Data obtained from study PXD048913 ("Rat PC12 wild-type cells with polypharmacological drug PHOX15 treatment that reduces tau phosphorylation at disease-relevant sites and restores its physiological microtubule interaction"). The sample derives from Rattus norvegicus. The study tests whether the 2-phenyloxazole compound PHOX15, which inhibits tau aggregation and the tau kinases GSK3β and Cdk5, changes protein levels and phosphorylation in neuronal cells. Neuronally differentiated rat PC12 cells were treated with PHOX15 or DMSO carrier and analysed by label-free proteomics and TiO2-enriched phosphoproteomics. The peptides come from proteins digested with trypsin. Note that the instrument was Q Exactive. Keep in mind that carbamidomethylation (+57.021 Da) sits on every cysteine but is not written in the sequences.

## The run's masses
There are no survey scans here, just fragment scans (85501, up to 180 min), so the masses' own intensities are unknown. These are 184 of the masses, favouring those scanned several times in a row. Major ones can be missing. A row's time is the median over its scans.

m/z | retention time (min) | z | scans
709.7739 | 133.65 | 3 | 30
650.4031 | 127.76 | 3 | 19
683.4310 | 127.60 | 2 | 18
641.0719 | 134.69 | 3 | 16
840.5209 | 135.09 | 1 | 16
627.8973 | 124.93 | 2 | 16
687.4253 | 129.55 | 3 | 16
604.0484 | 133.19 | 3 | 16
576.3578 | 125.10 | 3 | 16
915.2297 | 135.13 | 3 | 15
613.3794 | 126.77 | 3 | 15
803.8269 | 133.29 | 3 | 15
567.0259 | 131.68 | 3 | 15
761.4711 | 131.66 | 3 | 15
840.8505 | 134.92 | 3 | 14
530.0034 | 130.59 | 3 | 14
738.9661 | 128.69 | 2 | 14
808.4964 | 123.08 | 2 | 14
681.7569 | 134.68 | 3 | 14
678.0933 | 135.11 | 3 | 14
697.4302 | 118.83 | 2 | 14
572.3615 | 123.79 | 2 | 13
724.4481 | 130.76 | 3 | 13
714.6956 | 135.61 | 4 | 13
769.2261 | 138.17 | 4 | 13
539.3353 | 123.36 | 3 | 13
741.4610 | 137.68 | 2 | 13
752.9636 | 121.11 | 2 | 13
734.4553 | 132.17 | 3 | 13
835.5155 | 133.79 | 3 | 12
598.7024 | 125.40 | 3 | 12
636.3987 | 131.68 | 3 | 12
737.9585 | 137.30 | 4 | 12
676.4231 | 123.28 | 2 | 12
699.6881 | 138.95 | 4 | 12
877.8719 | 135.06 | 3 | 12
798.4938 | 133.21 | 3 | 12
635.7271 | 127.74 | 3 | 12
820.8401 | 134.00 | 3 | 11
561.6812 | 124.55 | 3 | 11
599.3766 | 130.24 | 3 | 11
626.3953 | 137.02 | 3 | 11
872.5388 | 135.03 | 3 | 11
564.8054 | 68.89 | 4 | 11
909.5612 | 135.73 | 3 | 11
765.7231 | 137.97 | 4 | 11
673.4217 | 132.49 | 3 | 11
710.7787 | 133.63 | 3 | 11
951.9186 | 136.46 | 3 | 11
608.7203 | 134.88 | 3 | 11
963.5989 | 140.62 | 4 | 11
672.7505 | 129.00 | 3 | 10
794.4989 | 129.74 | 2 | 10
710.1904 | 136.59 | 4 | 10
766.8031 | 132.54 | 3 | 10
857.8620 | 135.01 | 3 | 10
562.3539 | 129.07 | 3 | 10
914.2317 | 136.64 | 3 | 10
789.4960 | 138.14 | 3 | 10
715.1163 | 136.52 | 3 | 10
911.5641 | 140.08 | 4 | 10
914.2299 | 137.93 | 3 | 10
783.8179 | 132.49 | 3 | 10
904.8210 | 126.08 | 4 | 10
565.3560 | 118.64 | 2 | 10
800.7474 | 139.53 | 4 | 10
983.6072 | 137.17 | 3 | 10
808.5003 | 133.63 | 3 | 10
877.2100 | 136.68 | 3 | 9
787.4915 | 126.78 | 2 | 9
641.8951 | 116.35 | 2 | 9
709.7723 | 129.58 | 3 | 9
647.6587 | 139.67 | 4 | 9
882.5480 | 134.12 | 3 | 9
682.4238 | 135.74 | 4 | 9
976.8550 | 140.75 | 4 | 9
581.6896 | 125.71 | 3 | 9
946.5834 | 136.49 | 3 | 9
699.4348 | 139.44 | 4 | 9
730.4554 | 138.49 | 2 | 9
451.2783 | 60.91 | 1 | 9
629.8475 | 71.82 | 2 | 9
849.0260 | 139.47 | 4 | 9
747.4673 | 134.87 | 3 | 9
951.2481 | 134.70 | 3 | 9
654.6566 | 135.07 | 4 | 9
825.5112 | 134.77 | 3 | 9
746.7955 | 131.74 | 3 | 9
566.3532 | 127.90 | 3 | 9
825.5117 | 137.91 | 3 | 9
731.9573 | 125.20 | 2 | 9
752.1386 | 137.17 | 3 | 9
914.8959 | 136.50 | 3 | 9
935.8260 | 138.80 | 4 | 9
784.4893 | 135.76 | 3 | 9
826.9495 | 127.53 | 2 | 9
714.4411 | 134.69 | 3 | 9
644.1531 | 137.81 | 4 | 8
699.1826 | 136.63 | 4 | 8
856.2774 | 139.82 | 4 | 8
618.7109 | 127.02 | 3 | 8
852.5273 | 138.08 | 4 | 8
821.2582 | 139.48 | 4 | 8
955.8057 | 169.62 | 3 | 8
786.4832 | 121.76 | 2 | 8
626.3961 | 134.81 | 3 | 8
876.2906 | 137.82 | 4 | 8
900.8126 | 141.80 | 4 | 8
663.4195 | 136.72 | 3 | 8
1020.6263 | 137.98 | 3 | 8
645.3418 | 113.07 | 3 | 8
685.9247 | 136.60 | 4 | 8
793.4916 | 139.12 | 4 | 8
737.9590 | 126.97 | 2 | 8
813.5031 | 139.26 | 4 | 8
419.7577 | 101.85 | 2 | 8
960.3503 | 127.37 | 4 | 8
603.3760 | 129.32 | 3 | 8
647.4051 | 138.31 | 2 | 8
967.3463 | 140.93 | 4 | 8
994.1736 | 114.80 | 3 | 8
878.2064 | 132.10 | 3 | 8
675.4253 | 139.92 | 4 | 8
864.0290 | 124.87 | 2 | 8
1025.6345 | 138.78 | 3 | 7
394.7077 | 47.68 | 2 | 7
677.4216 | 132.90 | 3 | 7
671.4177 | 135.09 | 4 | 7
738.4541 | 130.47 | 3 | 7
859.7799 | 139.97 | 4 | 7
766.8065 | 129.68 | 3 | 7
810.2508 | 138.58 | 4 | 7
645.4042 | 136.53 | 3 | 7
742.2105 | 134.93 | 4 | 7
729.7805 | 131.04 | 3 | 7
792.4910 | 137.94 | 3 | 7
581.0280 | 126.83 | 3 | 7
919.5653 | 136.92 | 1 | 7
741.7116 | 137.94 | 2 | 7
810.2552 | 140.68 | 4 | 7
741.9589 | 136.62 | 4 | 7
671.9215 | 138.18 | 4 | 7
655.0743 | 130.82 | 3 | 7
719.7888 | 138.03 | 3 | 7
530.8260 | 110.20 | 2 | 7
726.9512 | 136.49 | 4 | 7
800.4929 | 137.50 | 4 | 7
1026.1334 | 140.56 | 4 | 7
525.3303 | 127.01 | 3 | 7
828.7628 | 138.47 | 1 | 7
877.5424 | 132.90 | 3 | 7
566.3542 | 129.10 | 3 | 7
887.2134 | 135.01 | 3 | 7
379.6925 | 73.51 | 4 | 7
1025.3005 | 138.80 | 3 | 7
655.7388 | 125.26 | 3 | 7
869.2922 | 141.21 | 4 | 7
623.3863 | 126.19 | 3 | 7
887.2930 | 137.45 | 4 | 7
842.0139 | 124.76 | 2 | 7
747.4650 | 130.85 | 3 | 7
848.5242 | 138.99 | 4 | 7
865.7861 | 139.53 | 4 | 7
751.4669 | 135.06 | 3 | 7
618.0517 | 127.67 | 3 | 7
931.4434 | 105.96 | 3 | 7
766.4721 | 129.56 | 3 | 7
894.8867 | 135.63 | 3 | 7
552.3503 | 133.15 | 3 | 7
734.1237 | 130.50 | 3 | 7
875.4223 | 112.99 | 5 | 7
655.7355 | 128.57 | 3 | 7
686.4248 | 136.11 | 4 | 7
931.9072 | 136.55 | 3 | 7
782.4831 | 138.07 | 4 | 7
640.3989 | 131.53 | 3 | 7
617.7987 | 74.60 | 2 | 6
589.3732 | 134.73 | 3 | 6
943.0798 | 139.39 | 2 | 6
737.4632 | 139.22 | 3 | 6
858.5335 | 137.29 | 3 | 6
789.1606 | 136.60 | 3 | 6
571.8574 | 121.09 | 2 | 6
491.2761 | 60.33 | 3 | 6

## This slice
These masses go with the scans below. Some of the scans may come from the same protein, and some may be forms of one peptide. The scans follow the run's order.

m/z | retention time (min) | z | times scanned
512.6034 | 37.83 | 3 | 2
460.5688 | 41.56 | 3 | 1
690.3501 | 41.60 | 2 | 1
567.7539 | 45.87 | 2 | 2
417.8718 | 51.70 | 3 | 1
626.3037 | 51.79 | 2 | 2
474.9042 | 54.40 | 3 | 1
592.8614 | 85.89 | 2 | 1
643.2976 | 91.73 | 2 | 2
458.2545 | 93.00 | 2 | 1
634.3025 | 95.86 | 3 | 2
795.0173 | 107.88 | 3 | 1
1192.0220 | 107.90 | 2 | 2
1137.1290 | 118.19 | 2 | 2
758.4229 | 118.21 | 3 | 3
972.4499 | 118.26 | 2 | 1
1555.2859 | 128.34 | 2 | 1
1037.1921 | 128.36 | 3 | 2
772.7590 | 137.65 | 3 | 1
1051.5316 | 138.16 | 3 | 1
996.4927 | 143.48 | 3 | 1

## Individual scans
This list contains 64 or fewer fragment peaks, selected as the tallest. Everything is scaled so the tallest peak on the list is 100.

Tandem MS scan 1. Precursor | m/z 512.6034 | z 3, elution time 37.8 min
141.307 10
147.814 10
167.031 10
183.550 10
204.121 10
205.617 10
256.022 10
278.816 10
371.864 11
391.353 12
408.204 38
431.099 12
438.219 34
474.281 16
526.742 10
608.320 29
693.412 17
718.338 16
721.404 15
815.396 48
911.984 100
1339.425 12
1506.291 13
Proposed sequence: RSGHLGLPDEGNRK (prob. 90%)
Source protein: Secretogranin-2 (Scg2, P10362)
Ion assignments:
| m/z | ion |
|---|---|
| 408.204 | y7++ |
| 438.219 | b4 |
| 474.281 | y4 |
| 608.320 | b6 |
| 693.412 | a7 |
| 718.338 | y6 |
| 721.404 | b7 |
| 815.396 | y7 |

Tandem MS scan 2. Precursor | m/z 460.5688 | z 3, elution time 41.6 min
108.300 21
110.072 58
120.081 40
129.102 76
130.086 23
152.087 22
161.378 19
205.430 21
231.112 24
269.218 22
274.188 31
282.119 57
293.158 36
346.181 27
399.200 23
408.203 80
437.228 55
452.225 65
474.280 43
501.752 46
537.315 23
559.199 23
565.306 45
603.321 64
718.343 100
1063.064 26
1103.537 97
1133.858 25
Against scan 1, this peptide measures about 156.10 Da lighter. Recurring here: that scan's y4, y6 and y7++. Moved by the same mass: scan 1's b4 to 282.119 (b3 here), b6 to 452.225 (b5 here), b7 to 565.306 (b6 here).
Proposed sequence: SGHLGLPDEGNRK (prob. 90%)
Source protein: Secretogranin-2 (Scg2, P10362)
Ion assignments:
| m/z | ion |
|---|---|
| 110.072 | imm H |
| 129.102 | y1-H2O |
| 130.086 | y1-NH3 |
| 282.119 | b3 |
| 293.158 | y5-H2O++ |
| 399.200 | y7-H2O++ |
| 408.203 | y7++ |
| 452.225 | b5 |
| 474.280 | y4 |
| 537.315 | a6 |
| 565.306 | b6 |
| 603.321 | y5 |
| 718.343 | y6 |

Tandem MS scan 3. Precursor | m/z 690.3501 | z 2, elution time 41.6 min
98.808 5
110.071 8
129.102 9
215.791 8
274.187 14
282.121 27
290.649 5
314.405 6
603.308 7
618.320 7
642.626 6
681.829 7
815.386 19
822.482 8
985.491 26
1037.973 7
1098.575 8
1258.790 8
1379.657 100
Proposed sequence: SGHLGLPDEGNRK (prob. 90%)
Source protein: Secretogranin-2 (Scg2, P10362)
Ion assignments:
| m/z | ion |
|---|---|
| 110.071 | imm H |
| 129.102 | y1-H2O |
| 603.308 | y5 |
| 618.320 | y11++ |
| 681.829 | p-NH3++ |
| 815.386 | y7 |
| 985.491 | y9 |
| 1098.575 | y10 |

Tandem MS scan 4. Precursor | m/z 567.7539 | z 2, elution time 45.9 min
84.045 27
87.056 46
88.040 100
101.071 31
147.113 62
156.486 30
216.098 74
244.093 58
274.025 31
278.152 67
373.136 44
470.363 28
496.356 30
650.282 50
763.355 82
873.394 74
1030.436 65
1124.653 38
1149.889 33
Proposed sequence: NEQINEEMK (prob. 90%)
Source protein: Secretogranin-2 (Scg2, P10362)
Ion assignments:
| m/z | ion |
|---|---|
| 84.045 | imm E-H2O |
| 87.056 | a1 |
| 101.071 | imm Q |
| 147.113 | y1 |
| 216.098 | a2 |
| 244.093 | b2 |
| 278.152 | y2 |
| 373.136 | internal-NEE |
| 650.282 | y5 |

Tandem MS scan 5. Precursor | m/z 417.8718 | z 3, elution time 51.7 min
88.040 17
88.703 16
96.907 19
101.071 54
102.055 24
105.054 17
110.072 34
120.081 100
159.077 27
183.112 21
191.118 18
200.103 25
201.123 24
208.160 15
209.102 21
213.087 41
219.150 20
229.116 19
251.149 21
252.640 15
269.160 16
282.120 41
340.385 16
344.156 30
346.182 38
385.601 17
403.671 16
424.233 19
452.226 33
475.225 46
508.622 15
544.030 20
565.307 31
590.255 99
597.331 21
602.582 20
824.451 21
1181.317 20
Compared with scan 2, the neutral mass is about 128.09 Da lighter. Recurring here: scan 2's b3, b5 and b6. Moved by the same mass, divided by the ion's charge: that scan's y4 to 346.182 (y3 here), y5 to 475.225 (y4 here), y6 to 590.255 (y5 here), y7++ to 344.156 (y6++ here).
Proposed sequence: SGHLGLPDEGNR (prob. 90%)
Source protein: Secretogranin-2 (Scg2, P10362)
Ion assignments:
| m/z | ion |
|---|---|
| 88.040 | imm D |
| 102.055 | imm E |
| 110.072 | imm H |
| 282.120 | b3 |
| 344.156 | y6++ |
| 346.182 | y3 |
| 424.233 | a5 |
| 452.226 | b5 |
| 475.225 | y4 |
| 565.307 | b6 |
| 590.255 | y5 |

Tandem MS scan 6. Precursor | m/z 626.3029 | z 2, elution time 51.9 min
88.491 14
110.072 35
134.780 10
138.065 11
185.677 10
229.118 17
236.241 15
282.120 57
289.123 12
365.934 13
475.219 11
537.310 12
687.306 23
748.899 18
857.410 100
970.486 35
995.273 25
Relative to scan 3, the neutral mass is about 128.09 Da lighter. Moved by the same mass: that scan's y5 to 475.219 (y4 here), y7 to 687.306 (y6 here), y9 to 857.410 (y8 here), y10 to 970.486 (y9 here).
Proposed sequence: SGHLGLPDEGNR (prob. 90%)
Source protein: Secretogranin-2 (Scg2, P10362)
Ion assignments:
| m/z | ion |
|---|---|
| 110.072 | imm H |
| 282.120 | b3 |
| 475.219 | y4 |
| 687.306 | y6 |
| 857.410 | y8 |
| 970.486 | y9 |

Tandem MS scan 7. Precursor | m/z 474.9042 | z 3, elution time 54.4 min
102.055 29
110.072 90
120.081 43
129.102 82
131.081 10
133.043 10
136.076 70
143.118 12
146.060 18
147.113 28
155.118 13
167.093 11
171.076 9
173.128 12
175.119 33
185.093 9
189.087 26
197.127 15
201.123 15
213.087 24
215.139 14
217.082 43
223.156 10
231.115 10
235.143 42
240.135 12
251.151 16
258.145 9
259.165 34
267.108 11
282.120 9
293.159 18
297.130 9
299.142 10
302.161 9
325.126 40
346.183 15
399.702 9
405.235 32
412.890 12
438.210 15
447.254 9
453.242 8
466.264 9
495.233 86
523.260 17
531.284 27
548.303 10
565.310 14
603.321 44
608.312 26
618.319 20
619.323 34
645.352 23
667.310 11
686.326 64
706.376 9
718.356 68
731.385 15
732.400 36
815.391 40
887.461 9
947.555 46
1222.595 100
Relative to scan 3, the neutral mass is about 43.01 Da heavier. Shared peaks include scan 3's y5, y7 and y11++.
Proposed sequence: [+43.0058]-SGHLGLPDEGNRK (prob. 75%)
Source protein: Secretogranin-2 (Scg2, P10362), if the peptide is right
Ion assignments:
| m/z | ion |
|---|---|
| 102.055 | imm E |
| 110.072 | imm H |
| 129.102 | y1-H2O |
| 147.113 | y1 |
| 293.159 | y5-H2O++ |
| 297.130 | a3 |
| 302.161 | y5++ |
| 325.126 | b3 |
| 438.210 | b4 |
| 495.233 | b5 |
| 603.321 | y5 |
| 608.312 | b6 |
| 618.319 | y11++ |
| 718.356 | y6 |
| 815.391 | y7 |

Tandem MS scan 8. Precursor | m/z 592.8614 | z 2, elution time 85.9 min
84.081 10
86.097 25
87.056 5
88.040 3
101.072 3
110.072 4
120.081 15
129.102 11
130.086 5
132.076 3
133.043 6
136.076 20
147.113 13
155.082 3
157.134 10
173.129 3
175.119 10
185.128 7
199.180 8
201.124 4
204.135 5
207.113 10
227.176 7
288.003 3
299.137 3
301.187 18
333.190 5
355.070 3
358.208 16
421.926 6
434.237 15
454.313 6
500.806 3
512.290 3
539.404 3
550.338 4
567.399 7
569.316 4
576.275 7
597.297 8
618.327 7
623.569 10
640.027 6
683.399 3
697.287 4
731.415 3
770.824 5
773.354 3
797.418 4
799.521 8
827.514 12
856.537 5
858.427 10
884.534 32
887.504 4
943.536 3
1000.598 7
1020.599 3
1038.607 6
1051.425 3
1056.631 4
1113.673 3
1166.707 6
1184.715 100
Proposed sequence: ALLRLPYGPGK (prob. 99%)
Source protein: Secretogranin-2 (Scg2, P10362)
Ion assignments:
| m/z | ion |
|---|---|
| 84.081 | imm K-NH3 |
| 86.097 | imm L/I |
| 129.102 | y1-H2O |
| 130.086 | y1-NH3 |
| 136.076 | imm Y |
| 147.113 | y1 |
| 157.134 | a2 |
| 185.128 | b2 |
| 204.135 | y2 |
| 301.187 | y3 |
| 358.208 | y4 |
| 454.313 | b4 |
| 500.806 | y9++ |
| 539.404 | a5 |
| 567.399 | b5 |
| 618.327 | y6 |
| 731.415 | y7 |
| 799.521 | a7 |
| 827.514 | b7 |
| 856.537 | a8 |
| 884.534 | b8 |
| 887.504 | y8 |
| 1000.598 | y9 |
| 1020.599 | b10-H2O |
| 1038.607 | b10 |
| 1113.673 | y10 |
| 1184.715 | p |

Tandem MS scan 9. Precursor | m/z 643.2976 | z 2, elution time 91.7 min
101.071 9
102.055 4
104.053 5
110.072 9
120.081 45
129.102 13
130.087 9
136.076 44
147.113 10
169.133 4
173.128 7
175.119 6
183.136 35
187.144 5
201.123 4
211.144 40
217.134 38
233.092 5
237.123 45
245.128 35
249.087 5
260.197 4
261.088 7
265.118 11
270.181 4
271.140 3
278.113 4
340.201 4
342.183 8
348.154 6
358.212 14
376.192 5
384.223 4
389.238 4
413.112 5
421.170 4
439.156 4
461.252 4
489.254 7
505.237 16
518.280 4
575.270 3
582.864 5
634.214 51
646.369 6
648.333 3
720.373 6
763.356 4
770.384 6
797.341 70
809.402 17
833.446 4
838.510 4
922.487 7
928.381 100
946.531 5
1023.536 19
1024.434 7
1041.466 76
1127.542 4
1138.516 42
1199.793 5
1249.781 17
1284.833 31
Proposed sequence: FPLMYEENSR (prob. 99%)
Source protein: Secretogranin-2 (Scg2, P10362)
Ion assignments:
| m/z | ion |
|---|---|
| 102.055 | imm E |
| 104.053 | imm M |
| 120.081 | imm F |
| 136.076 | imm Y |
| 175.119 | y1 |
| 211.144 | internal-PL |
| 217.134 | a2 |
| 245.128 | b2 |
| 340.201 | b3-H2O |
| 342.183 | internal-PLM |
| 358.212 | b3 |
| 376.192 | y3 |
| 489.254 | b4 |
| 505.237 | y4 |
| 797.341 | y6 |
| 928.381 | y7 |
| 1024.434 | b8 |
| 1041.466 | y8 |
| 1138.516 | y9 |

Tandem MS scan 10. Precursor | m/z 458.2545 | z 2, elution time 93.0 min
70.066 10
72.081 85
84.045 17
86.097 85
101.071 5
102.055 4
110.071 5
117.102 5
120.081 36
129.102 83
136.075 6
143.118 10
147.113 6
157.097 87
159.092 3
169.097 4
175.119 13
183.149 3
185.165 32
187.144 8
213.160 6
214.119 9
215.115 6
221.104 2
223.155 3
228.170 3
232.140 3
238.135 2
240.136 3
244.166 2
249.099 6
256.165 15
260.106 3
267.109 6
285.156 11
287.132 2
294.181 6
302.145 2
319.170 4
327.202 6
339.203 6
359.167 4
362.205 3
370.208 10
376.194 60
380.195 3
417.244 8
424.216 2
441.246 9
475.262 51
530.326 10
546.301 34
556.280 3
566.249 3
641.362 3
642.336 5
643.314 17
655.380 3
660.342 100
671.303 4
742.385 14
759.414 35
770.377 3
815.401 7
Proposed sequence: [+43.0058]-LVNAVGSGR (prob. 85%)
Source protein: Secretogranin-2 (Scg2, P10362)
Ion assignments:
| m/z | ion |
|---|---|
| 72.081 | imm V |
| 86.097 | imm L/I |
| 129.102 | a1 |
| 157.097 | b1 |
| 175.119 | y1 |
| 214.119 | internal-VN |
| 215.115 | y2-NH3 |
| 228.170 | a2 |
| 232.140 | y2 |
| 238.135 | y5++ |
| 256.165 | b2 |
| 285.156 | internal-VNA |
| 302.145 | y3-NH3 |
| 319.170 | y3 |
| 359.167 | y4-NH3 |
| 370.208 | b3 |
| 376.194 | y4 |
| 424.216 | b4-NH3 |
| 441.246 | b4 |
| 475.262 | y5 |
| 546.301 | y6 |
| 642.336 | y7-H2O |
| 643.314 | y7-NH3 |
| 660.342 | y7 |
| 742.385 | y8-NH3 |
| 759.414 | y8 |

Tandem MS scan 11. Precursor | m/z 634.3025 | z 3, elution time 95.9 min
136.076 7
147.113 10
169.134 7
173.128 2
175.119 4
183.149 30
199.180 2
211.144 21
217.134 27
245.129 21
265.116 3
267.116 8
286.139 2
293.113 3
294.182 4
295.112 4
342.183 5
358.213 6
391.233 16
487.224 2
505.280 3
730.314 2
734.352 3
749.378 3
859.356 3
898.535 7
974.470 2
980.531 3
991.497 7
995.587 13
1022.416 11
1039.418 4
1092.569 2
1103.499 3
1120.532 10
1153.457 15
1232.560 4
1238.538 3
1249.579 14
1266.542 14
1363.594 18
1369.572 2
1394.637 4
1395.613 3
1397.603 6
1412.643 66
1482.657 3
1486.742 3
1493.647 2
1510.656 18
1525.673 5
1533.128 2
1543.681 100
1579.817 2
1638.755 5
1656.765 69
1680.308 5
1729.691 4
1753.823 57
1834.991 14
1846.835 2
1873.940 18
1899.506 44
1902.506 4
Relative to scan 9, this peptide measures about 615.31 Da heavier. Recurring here: that scan's b2 and b3. Shifted by that mass: scan 9's y3 to 991.497 (y8 here), y4 to 1120.532 (y9 here), y6 to 1412.643 (y11 here), y7 to 1543.681 (y12 here), y8 to 1656.765 (y13 here).
Proposed sequence: FPLMYEENSRENPFK (prob. 99%)
Source protein: Secretogranin-2 (Scg2, P10362)
Ion assignments:
| m/z | ion |
|---|---|
| 136.076 | imm Y |
| 147.113 | y1 |
| 183.149 | internal-PL-CO |
| 211.144 | internal-PL |
| 217.134 | a2 |
| 245.129 | b2 |
| 265.116 | internal-YE-CO |
| 267.116 | internal-MY-CO |
| 293.113 | internal-YE |
| 294.182 | y2 |
| 295.112 | internal-MY |
| 342.183 | internal-PLM |
| 358.213 | b3 |
| 391.233 | y3 |
| 487.224 | internal-ENSR |
| 505.280 | y4 |
| 974.470 | y8-NH3 |
| 991.497 | y8 |
| 1103.499 | y9-NH3 |
| 1120.532 | y9 |
| 1232.560 | y10-NH3 |
| 1249.579 | y10 |
| 1394.637 | y11-H2O |
| 1395.613 | y11-NH3 |
| 1412.643 | y11 |
| 1493.647 | b12-NH3 |
| 1510.656 | b12 |
| 1525.673 | y12-H2O |
| 1543.681 | y12 |
| 1638.755 | y13-H2O |
| 1656.765 | y13 |
| 1753.823 | y14 |

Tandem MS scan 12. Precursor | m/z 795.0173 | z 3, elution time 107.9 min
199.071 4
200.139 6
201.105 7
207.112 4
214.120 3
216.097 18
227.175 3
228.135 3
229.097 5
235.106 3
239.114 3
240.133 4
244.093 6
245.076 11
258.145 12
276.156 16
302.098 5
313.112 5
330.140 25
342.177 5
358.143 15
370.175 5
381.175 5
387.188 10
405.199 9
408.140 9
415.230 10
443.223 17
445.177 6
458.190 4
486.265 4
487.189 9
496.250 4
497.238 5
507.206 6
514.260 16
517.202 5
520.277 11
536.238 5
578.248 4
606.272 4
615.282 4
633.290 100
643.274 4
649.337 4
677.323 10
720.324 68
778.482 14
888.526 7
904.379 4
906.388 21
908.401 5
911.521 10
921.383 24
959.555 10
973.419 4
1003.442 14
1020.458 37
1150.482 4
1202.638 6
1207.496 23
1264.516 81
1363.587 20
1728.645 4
Proposed sequence: TNNIAYEDVVGGEDWSPMEEK (prob. 99%)
Source protein: Secretogranin-2 (Scg2, P10362)
Ion assignments:
| m/z | ion |
|---|---|
| 199.071 | b2-NH3 |
| 200.139 | internal-NI-CO |
| 207.112 | internal-AY-CO |
| 214.120 | internal-VGG |
| 216.097 | b2 |
| 228.135 | internal-NI |
| 235.106 | internal-AY |
| 244.093 | internal-GGE |
| 245.076 | internal-ED |
| 258.145 | y2-H2O |
| 276.156 | y2 |
| 302.098 | internal-GED |
| 313.112 | b3-NH3 |
| 330.140 | b3 |
| 342.177 | internal-NNI |
| 358.143 | internal-PME |
| 387.188 | y3-H2O |
| 405.199 | y3 |
| 408.140 | internal-YED |
| 415.230 | a4 |
| 443.223 | b4 |
| 445.177 | internal-SPME |
| 486.265 | a5 |
| 496.250 | b5-H2O |
| 497.238 | b5-NH3 |
| 507.206 | internal-YEDV |
| 514.260 | b5 |
| 536.238 | y4 |
| 615.282 | y5-H2O |
| 633.290 | y5 |
| 677.323 | b6 |
| 720.324 | y6 |
| 904.379 | b8-NH3 |
| 906.388 | y7 |
| 921.383 | b8 |
| 1003.442 | b9-NH3 |
| 1020.458 | b9 |
| 1150.482 | y9 |
| 1207.496 | y10 |
| 1264.516 | y11 |
| 1363.587 | y12 |

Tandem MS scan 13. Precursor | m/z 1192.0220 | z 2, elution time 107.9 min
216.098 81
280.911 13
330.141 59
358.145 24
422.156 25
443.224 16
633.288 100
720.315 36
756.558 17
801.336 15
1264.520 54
The same neutral mass as scan 12, at another charge and at about the same time. Recurring here: that scan's b2, b3, b4, y5, y6 and y11.
Proposed sequence: TNNIAYEDVVGGEDWSPMEEK (prob. 90%)
Source protein: Secretogranin-2 (Scg2, P10362)
Ion assignments:
| m/z | ion |
|---|---|
| 216.098 | b2 |
| 330.141 | b3 |
| 358.145 | internal-PME |
| 443.224 | b4 |
| 633.288 | y5 |
| 720.315 | y6 |
| 1264.520 | y11 |

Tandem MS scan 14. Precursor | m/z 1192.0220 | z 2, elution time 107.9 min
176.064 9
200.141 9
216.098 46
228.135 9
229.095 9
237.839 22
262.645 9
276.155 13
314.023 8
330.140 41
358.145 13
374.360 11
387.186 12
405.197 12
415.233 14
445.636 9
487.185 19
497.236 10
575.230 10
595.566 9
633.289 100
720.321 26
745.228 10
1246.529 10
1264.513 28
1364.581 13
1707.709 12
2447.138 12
Same precursor as scan 13 and at about the same time. Recurring here: scan 13's b2, b3, y5, y6 and y11.
Proposed sequence: TNNIAYEDVVGGEDWSPMEEK (prob. 90%)
Source protein: Secretogranin-2 (Scg2, P10362)
Ion assignments:
| m/z | ion |
|---|---|
| 200.141 | internal-NI-CO |
| 216.098 | b2 |
| 228.135 | internal-NI |
| 276.155 | y2 |
| 330.140 | b3 |
| 358.145 | internal-PME |
| 387.186 | y3-H2O |
| 405.197 | y3 |
| 487.185 | internal-PMEE |
| 497.236 | b5-NH3 |
| 633.289 | y5 |
| 720.321 | y6 |
| 1264.513 | y11 |

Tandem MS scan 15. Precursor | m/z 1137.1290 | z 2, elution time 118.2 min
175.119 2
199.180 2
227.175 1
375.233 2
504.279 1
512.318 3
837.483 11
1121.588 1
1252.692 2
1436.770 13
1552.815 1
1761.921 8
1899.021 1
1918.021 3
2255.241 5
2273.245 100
Proposed sequence: LLERPLDSQSIYQLIEISR (prob. 90%)
Source protein: Secretogranin-2 (Scg2, P10362)
Ion assignments:
| m/z | ion |
|---|---|
| 175.119 | y1 |
| 199.180 | a2 |
| 227.175 | b2 |
| 375.233 | y3 |
| 504.279 | y4 |
| 512.318 | b4 |
| 837.483 | b7 |
| 1121.588 | b10-H2O |
| 1252.692 | b11 |
| 1436.770 | y12 |
| 1761.921 | y15 |
| 1899.021 | b16 |
| 1918.021 | y16 |
| 2273.245 | p |

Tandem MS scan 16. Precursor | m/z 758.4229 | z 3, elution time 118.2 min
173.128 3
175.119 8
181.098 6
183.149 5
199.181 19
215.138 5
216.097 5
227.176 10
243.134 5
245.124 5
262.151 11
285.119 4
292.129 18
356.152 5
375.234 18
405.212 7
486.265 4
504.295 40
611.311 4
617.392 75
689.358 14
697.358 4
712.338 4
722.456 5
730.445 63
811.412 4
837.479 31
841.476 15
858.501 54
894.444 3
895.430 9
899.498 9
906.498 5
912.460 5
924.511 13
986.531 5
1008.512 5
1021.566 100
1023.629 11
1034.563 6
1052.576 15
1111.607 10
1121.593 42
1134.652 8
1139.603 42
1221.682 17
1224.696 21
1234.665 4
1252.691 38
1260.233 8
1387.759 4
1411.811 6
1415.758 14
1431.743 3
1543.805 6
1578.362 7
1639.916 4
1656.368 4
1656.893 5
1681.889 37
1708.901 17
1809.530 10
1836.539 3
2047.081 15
Same neutral mass as scan 15, in a different charge state and at about the same time. The peaks in common include that scan's b2, b7, b11, y1 and y3.
Proposed sequence: LLERPLDSQSIYQLIEISR (prob. 99%)
Source protein: Secretogranin-2 (Scg2, P10362)
Ion assignments:
| m/z | ion |
|---|---|
| 175.119 | y1 |
| 199.181 | a2 |
| 215.138 | internal-LE-CO |
| 216.097 | internal-SQ |
| 227.176 | b2 |
| 243.134 | internal-LE |
| 245.124 | y2-NH3 |
| 262.151 | y2 |
| 292.129 | internal-YQ |
| 375.234 | y3 |
| 405.212 | internal-IYQ |
| 486.265 | y4-H2O |
| 722.456 | b6 |
| 730.445 | y6 |
| 837.479 | b7 |
| 841.476 | y7-NH3 |
| 858.501 | y7 |
| 906.498 | b8-H2O |
| 924.511 | b8 |
| 1021.566 | y8 |
| 1034.563 | b9-H2O |
| 1052.576 | b9 |
| 1111.607 | a10 |
| 1121.593 | b10-H2O |
| 1134.652 | y9 |
| 1139.603 | b10 |
| 1221.682 | y10 |
| 1224.696 | a11 |
| 1252.691 | b11 |
| 1387.759 | a12 |
| 1415.758 | b12 |
| 1543.805 | b13 |
| 1656.893 | b14 |
| 2047.081 | y17 |

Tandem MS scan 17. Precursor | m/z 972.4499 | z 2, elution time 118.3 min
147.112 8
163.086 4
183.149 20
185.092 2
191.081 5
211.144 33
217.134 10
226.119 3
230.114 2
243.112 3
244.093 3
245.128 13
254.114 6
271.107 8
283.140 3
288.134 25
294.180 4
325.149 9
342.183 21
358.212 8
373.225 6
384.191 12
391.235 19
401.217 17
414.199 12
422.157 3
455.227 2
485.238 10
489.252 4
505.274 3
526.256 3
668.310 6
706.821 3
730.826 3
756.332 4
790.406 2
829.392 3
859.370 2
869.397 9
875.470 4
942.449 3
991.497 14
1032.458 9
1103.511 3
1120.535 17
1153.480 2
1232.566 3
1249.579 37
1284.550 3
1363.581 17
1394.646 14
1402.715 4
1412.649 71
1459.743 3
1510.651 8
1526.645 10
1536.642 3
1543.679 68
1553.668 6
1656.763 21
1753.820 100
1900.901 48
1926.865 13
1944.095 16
Relative to scan 11, this peptide measures about 43.00 Da heavier. Recurring here: that scan's y4, y8, y9, y10, y11, y12, y13 and y14. Moved by the same mass: scan 11's b2 to 288.134, b3 to 401.217, b12 to 1553.668.
Proposed sequence: [+43.0058]-FPLMYEENSRENPFK (prob. 80%)
Source protein: Secretogranin-2 (Scg2, P10362), if the peptide is right
Ion assignments:
| m/z | ion |
|---|---|
| 147.112 | y1 |
| 163.086 | a1 |
| 183.149 | internal-PL-CO |
| 191.081 | b1 |
| 211.144 | internal-PL |
| 217.134 | internal-PF-CO |
| 244.093 | internal-EN |
| 245.128 | internal-PF |
| 288.134 | b2 |
| 294.180 | y2 |
| 342.183 | internal-PLM |
| 373.225 | a3 |
| 391.235 | y3 |
| 401.217 | b3 |
| 422.157 | internal-YEE |
| 505.274 | y4 |
| 706.821 | y11++ |
| 991.497 | y8 |
| 1103.511 | y9-NH3 |
| 1120.535 | y9 |
| 1232.566 | y10-NH3 |
| 1249.579 | y10 |
| 1394.646 | y11-H2O |
| 1412.649 | y11 |
| 1526.645 | y12-NH3 |
| 1536.642 | b12-NH3 |
| 1543.679 | y12 |
| 1553.668 | b12 |
| 1656.763 | y13 |
| 1753.820 | y14 |

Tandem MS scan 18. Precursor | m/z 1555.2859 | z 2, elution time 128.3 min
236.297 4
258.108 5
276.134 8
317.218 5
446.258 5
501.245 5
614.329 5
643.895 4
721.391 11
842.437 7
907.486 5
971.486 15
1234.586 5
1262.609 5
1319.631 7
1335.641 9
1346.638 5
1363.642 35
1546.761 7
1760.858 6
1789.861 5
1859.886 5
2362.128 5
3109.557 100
Proposed sequence: RTNEIVEEQYTPQSLATLESVFQELGK (prob. 90%)
Source protein: Secretogranin-2 (Scg2, P10362)
Ion assignments:
| m/z | ion |
|---|---|
| 258.108 | internal-EQ |
| 276.134 | internal-FQ |
| 317.218 | y3 |
| 446.258 | y4 |
| 501.245 | b4 |
| 614.329 | b5 |
| 721.391 | y6 |
| 842.437 | b7 |
| 907.486 | y8 |
| 971.486 | b8 |
| 1262.609 | b10 |
| 1346.638 | b11-NH3 |
| 1363.642 | b11 |
| 1546.761 | p-NH3++ |
| 1859.886 | b16 |
| 3109.557 | p |

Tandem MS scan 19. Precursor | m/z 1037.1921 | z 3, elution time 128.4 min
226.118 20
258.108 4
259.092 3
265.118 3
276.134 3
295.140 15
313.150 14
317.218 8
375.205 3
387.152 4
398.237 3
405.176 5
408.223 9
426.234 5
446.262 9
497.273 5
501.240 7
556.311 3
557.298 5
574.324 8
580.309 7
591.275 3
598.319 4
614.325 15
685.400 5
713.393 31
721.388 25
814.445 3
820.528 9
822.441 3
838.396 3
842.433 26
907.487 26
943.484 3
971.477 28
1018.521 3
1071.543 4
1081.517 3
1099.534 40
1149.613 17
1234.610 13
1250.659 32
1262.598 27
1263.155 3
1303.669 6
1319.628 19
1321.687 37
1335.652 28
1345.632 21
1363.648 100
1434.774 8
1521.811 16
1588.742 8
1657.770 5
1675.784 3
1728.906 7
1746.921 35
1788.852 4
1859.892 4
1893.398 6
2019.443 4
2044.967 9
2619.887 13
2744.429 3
Same neutral mass as scan 18, in a different charge state and at about the same time. Recurring here: that scan's b8, b10, b11, b16, y3, y4, y6 and y8.
Proposed sequence: RTNEIVEEQYTPQSLATLESVFQELGK (prob. 99%)
Source protein: Secretogranin-2 (Scg2, P10362)
Ion assignments:
| m/z | ion |
|---|---|
| 226.118 | internal-PQ |
| 258.108 | internal-EQ |
| 259.092 | internal-EE |
| 265.118 | internal-YT |
| 276.134 | internal-FQ |
| 295.140 | internal-PQS-H2O |
| 313.150 | internal-PQS |
| 317.218 | y3 |
| 387.152 | internal-EEQ |
| 405.176 | internal-FQE |
| 426.234 | internal-PQSL |
| 446.262 | y4 |
| 497.273 | internal-PQSLA |
| 501.240 | b4 |
| 556.311 | y5-H2O |
| 557.298 | y5-NH3 |
| 574.324 | y5 |
| 598.319 | internal-PQSLAT |
| 614.325 | b5 |
| 685.400 | a6 |
| 713.393 | b6 |
| 721.388 | y6 |
| 814.445 | a7 |
| 838.396 | b14++ |
| 842.433 | b7 |
| 907.487 | y8 |
| 943.484 | a8 |
| 971.477 | b8 |
| 1018.521 | y9-H2O |
| 1071.543 | a9 |
| 1081.517 | b9-H2O |
| 1099.534 | b9 |
| 1149.613 | y10 |
| 1234.610 | a10 |
| 1250.659 | y11 |
| 1262.598 | b10 |
| 1321.687 | y12 |
| 1335.652 | a11 |
| 1345.632 | b11-H2O |
| 1363.648 | b11 |
| 1434.774 | y13 |
| 1521.811 | y14 |
| 1588.742 | b13 |
| 1657.770 | b14-H2O |
| 1675.784 | b14 |
| 1728.906 | y16-H2O |
| 1746.921 | y16 |
| 1788.852 | b15 |
| 1859.892 | b16 |

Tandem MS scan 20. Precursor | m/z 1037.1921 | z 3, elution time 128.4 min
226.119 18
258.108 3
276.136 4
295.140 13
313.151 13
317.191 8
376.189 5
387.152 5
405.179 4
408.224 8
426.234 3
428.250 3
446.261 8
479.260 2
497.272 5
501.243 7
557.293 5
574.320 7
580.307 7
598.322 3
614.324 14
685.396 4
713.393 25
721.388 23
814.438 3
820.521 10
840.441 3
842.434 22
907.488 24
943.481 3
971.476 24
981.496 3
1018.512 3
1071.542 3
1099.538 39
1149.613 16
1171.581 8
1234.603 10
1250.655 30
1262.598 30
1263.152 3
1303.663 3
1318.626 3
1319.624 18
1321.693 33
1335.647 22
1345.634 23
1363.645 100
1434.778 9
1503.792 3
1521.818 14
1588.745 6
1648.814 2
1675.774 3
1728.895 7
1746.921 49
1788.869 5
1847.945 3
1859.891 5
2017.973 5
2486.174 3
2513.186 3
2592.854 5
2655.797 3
Same precursor as scan 19 and at about the same time. Shared peaks include that scan's y6, y8, y10, y11, y12, y13, y14 and y16.
Proposed sequence: RTNEIVEEQYTPQSLATLESVFQELGK (prob. 99%)
Source protein: Secretogranin-2 (Scg2, P10362)
Ion assignments:
| m/z | ion |
|---|---|
| 226.119 | internal-PQ |
| 258.108 | internal-EQ |
| 276.136 | internal-FQ |
| 295.140 | internal-PQS-H2O |
| 313.151 | internal-PQS |
| 387.152 | internal-EEQ |
| 405.179 | internal-FQE |
| 426.234 | internal-PQSL |
| 428.250 | y4-H2O |
| 446.261 | y4 |
| 497.272 | internal-PQSLA |
| 501.243 | b4 |
| 557.293 | y5-NH3 |
| 574.320 | y5 |
| 598.322 | internal-PQSLAT |
| 614.324 | b5 |
| 685.396 | a6 |
| 713.393 | b6 |
| 721.388 | y6 |
| 814.438 | a7 |
| 842.434 | b7 |
| 907.488 | y8 |
| 943.481 | a8 |
| 971.476 | b8 |
| 1018.512 | y9-H2O |
| 1071.542 | a9 |
| 1099.538 | b9 |
| 1149.613 | y10 |
| 1234.603 | a10 |
| 1250.655 | y11 |
| 1262.598 | b10 |
| 1321.693 | y12 |
| 1335.647 | a11 |
| 1345.634 | b11-H2O |
| 1363.645 | b11 |
| 1434.778 | y13 |
| 1503.792 | y14-H2O |
| 1521.818 | y14 |
| 1588.745 | b13 |
| 1675.774 | b14 |
| 1728.895 | y16-H2O |
| 1746.921 | y16 |
| 1788.869 | b15 |
| 1847.945 | y17 |
| 1859.891 | b16 |

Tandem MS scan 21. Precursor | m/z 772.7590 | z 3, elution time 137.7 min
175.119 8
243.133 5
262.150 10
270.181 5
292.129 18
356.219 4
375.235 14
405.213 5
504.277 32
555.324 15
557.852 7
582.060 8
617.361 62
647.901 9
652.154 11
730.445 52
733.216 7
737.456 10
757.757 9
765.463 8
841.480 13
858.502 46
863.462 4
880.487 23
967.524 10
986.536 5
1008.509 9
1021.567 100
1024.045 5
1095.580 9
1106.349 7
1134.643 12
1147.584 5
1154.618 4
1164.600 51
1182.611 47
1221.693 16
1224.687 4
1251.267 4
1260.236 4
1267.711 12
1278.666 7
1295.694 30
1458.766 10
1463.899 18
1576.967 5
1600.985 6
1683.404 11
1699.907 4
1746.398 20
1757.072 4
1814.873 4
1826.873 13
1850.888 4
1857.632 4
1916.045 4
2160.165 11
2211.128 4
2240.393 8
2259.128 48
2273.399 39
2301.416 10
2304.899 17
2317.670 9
Relative to scan 16, the neutral mass is about 43.01 Da heavier. The peaks in common include scan 16's y1, y2, y3, y6, y7, y8, y9 and y10. Shifted by that mass: that scan's b2 to 270.181, b6 to 765.463, b7 to 880.487, b8 to 967.524, b9 to 1095.580.
Proposed sequence: [+43.0058]-LLERPLDSQSIYQLIEISR (prob. 75%)
Source protein: Secretogranin-2 (Scg2, P10362), if the peptide is right
Ion assignments:
| m/z | ion |
|---|---|
| 175.119 | y1 |
| 243.133 | internal-LE |
| 262.150 | y2 |
| 270.181 | b2 |
| 292.129 | internal-YQ |
| 356.219 | internal-LIE |
| 375.235 | y3 |
| 405.213 | internal-IYQ |
| 504.277 | y4 |
| 555.324 | b4 |
| 617.361 | y5 |
| 730.445 | y6 |
| 765.463 | b6 |
| 841.480 | y7-NH3 |
| 858.502 | y7 |
| 863.462 | b7-NH3 |
| 880.487 | b7 |
| 967.524 | b8 |
| 1021.567 | y8 |
| 1024.045 | y17++ |
| 1095.580 | b9 |
| 1134.643 | y9 |
| 1154.618 | a10 |
| 1164.600 | b10-H2O |
| 1182.611 | b10 |
| 1221.693 | y10 |
| 1278.666 | b11-NH3 |
| 1295.694 | b11 |
| 1458.766 | b12 |
| 1699.907 | b14 |
| 2160.165 | y18 |

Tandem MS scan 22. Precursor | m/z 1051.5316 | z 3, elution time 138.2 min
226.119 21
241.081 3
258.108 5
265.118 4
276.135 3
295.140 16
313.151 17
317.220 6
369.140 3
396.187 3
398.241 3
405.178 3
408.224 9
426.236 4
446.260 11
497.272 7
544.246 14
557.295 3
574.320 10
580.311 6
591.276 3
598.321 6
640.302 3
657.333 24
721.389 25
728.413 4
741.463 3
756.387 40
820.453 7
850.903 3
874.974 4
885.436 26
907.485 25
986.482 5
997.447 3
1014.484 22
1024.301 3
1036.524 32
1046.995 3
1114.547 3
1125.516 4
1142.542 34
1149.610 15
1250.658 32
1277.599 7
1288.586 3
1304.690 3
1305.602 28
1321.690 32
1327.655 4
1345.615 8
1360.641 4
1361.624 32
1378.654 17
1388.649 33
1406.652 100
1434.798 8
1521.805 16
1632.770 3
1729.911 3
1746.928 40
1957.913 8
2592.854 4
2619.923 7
Relative to scan 18, the neutral mass is about 43.02 Da heavier. Shared peaks include that scan's y3, y4, y6 and y8. Moved by the same mass: scan 18's b5 to 657.333, b7 to 885.436, b8 to 1014.484, b10 to 1305.602, b11 to 1406.652.
Proposed sequence: [+43.0058]-RTNEIVEEQYTPQSLATLESVFQELGK (prob. 85%)
Source protein: Secretogranin-2 (Scg2, P10362)
Ion assignments:
| m/z | ion |
|---|---|
| 226.119 | internal-PQ |
| 258.108 | internal-EQ |
| 265.118 | internal-YT |
| 276.135 | internal-FQ |
| 295.140 | internal-PQS-H2O |
| 313.151 | internal-PQS |
| 317.220 | y3 |
| 405.178 | internal-FQE |
| 426.236 | internal-PQSL |
| 446.260 | y4 |
| 497.272 | internal-PQSLA |
| 544.246 | b4 |
| 557.295 | y5-NH3 |
| 574.320 | y5 |
| 598.321 | internal-PQSLAT |
| 640.302 | b5-NH3 |
| 657.333 | b5 |
| 721.389 | y6 |
| 756.387 | b6 |
| 820.453 | y7 |
| 850.903 | b14-H2O++ |
| 885.436 | b7 |
| 907.485 | y8 |
| 986.482 | a8 |
| 997.447 | b8-NH3 |
| 1014.484 | b8 |
| 1036.524 | y9 |
| 1114.547 | b19-H2O++ |
| 1125.516 | b9-NH3 |
| 1142.542 | b9 |
| 1149.610 | y10 |
| 1250.658 | y11 |
| 1288.586 | b10-NH3 |
| 1304.690 | y12-NH3 |
| 1305.602 | b10 |
| 1321.690 | y12 |
| 1378.654 | a11 |
| 1388.649 | b11-H2O |
| 1406.652 | b11 |
| 1434.798 | y13 |
| 1521.805 | y14 |
| 1729.911 | y16-NH3 |
| 1746.928 | y16 |

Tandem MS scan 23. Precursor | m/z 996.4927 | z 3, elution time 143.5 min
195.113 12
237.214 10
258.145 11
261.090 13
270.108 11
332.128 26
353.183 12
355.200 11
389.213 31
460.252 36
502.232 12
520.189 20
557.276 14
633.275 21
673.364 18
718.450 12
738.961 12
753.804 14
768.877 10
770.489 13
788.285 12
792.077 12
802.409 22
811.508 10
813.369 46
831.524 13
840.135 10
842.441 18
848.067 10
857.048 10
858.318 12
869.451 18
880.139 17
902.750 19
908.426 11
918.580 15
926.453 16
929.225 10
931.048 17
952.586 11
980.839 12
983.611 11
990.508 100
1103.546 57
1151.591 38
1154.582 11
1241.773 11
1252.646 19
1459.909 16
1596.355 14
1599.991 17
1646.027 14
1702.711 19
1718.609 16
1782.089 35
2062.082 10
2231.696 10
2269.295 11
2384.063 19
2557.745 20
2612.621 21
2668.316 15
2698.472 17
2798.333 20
Proposed sequence: GMMEALPDGLSVEDILNVLGMENVANQK (prob. 90%)
Source protein: Secretogranin-2 (Scg2, P10362)
Ion assignments:
| m/z | ion |
|---|---|
| 195.113 | y3++ |
| 258.145 | y2-NH3 |
| 270.108 | internal-PDG |
| 332.128 | internal-MEA |
| 389.213 | y3 |
| 460.252 | y4 |
| 520.189 | b5 |
| 633.275 | b6 |
| 673.364 | y6 |
| 802.409 | y7 |
| 1103.546 | y10 |
| 2668.316 | y25 |

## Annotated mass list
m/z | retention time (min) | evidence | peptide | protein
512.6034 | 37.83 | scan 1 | RSGHLGLPDEGNRK | Scg2
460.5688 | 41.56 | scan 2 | SGHLGLPDEGNRK | Scg2
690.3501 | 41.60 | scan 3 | SGHLGLPDEGNRK | Scg2
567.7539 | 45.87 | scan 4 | NEQINEEMK | Scg2
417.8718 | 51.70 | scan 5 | SGHLGLPDEGNR | Scg2
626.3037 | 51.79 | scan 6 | SGHLGLPDEGNR | Scg2
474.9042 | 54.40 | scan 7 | [+43.0058]-SGHLGLPDEGNRK (uncertain) | Scg2, if the peptide is right
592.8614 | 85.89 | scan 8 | ALLRLPYGPGK | Scg2
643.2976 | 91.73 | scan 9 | FPLMYEENSR | Scg2
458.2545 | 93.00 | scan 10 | [+43.0058]-LVNAVGSGR | Scg2
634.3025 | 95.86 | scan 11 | FPLMYEENSRENPFK | Scg2
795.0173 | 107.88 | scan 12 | TNNIAYEDVVGGEDWSPMEEK | Scg2
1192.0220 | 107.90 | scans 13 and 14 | TNNIAYEDVVGGEDWSPMEEK | Scg2
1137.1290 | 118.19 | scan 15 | LLERPLDSQSIYQLIEISR | Scg2
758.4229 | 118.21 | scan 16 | LLERPLDSQSIYQLIEISR | Scg2
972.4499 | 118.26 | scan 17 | [+43.0058]-FPLMYEENSRENPFK (uncertain) | Scg2, if the peptide is right
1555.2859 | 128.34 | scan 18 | RTNEIVEEQYTPQSLATLESVFQELGK | Scg2
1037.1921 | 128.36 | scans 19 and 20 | RTNEIVEEQYTPQSLATLESVFQELGK | Scg2
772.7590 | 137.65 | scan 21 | [+43.0058]-LLERPLDSQSIYQLIEISR (uncertain) | Scg2, if the peptide is right
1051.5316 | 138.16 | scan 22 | [+43.0058]-RTNEIVEEQYTPQSLATLESVFQELGK | Scg2
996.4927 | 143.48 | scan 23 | GMMEALPDGLSVEDILNVLGMENVANQK | Scg2

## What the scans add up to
- Scans 1, 2, 3, 4, 5, 6, 8, 9, 10, 11, 12, 13, 14, 15, 16, 18, 19, 20, 22 and 23: 12 peptides of Secretogranin-2 (Scg2, P10362). These scans cover residues 168-209, 238-258, 277-299, 319-327, 340-358, 424-451 and 464-474 of its 619 residues. Scans 7, 17 and 21 may belong here too.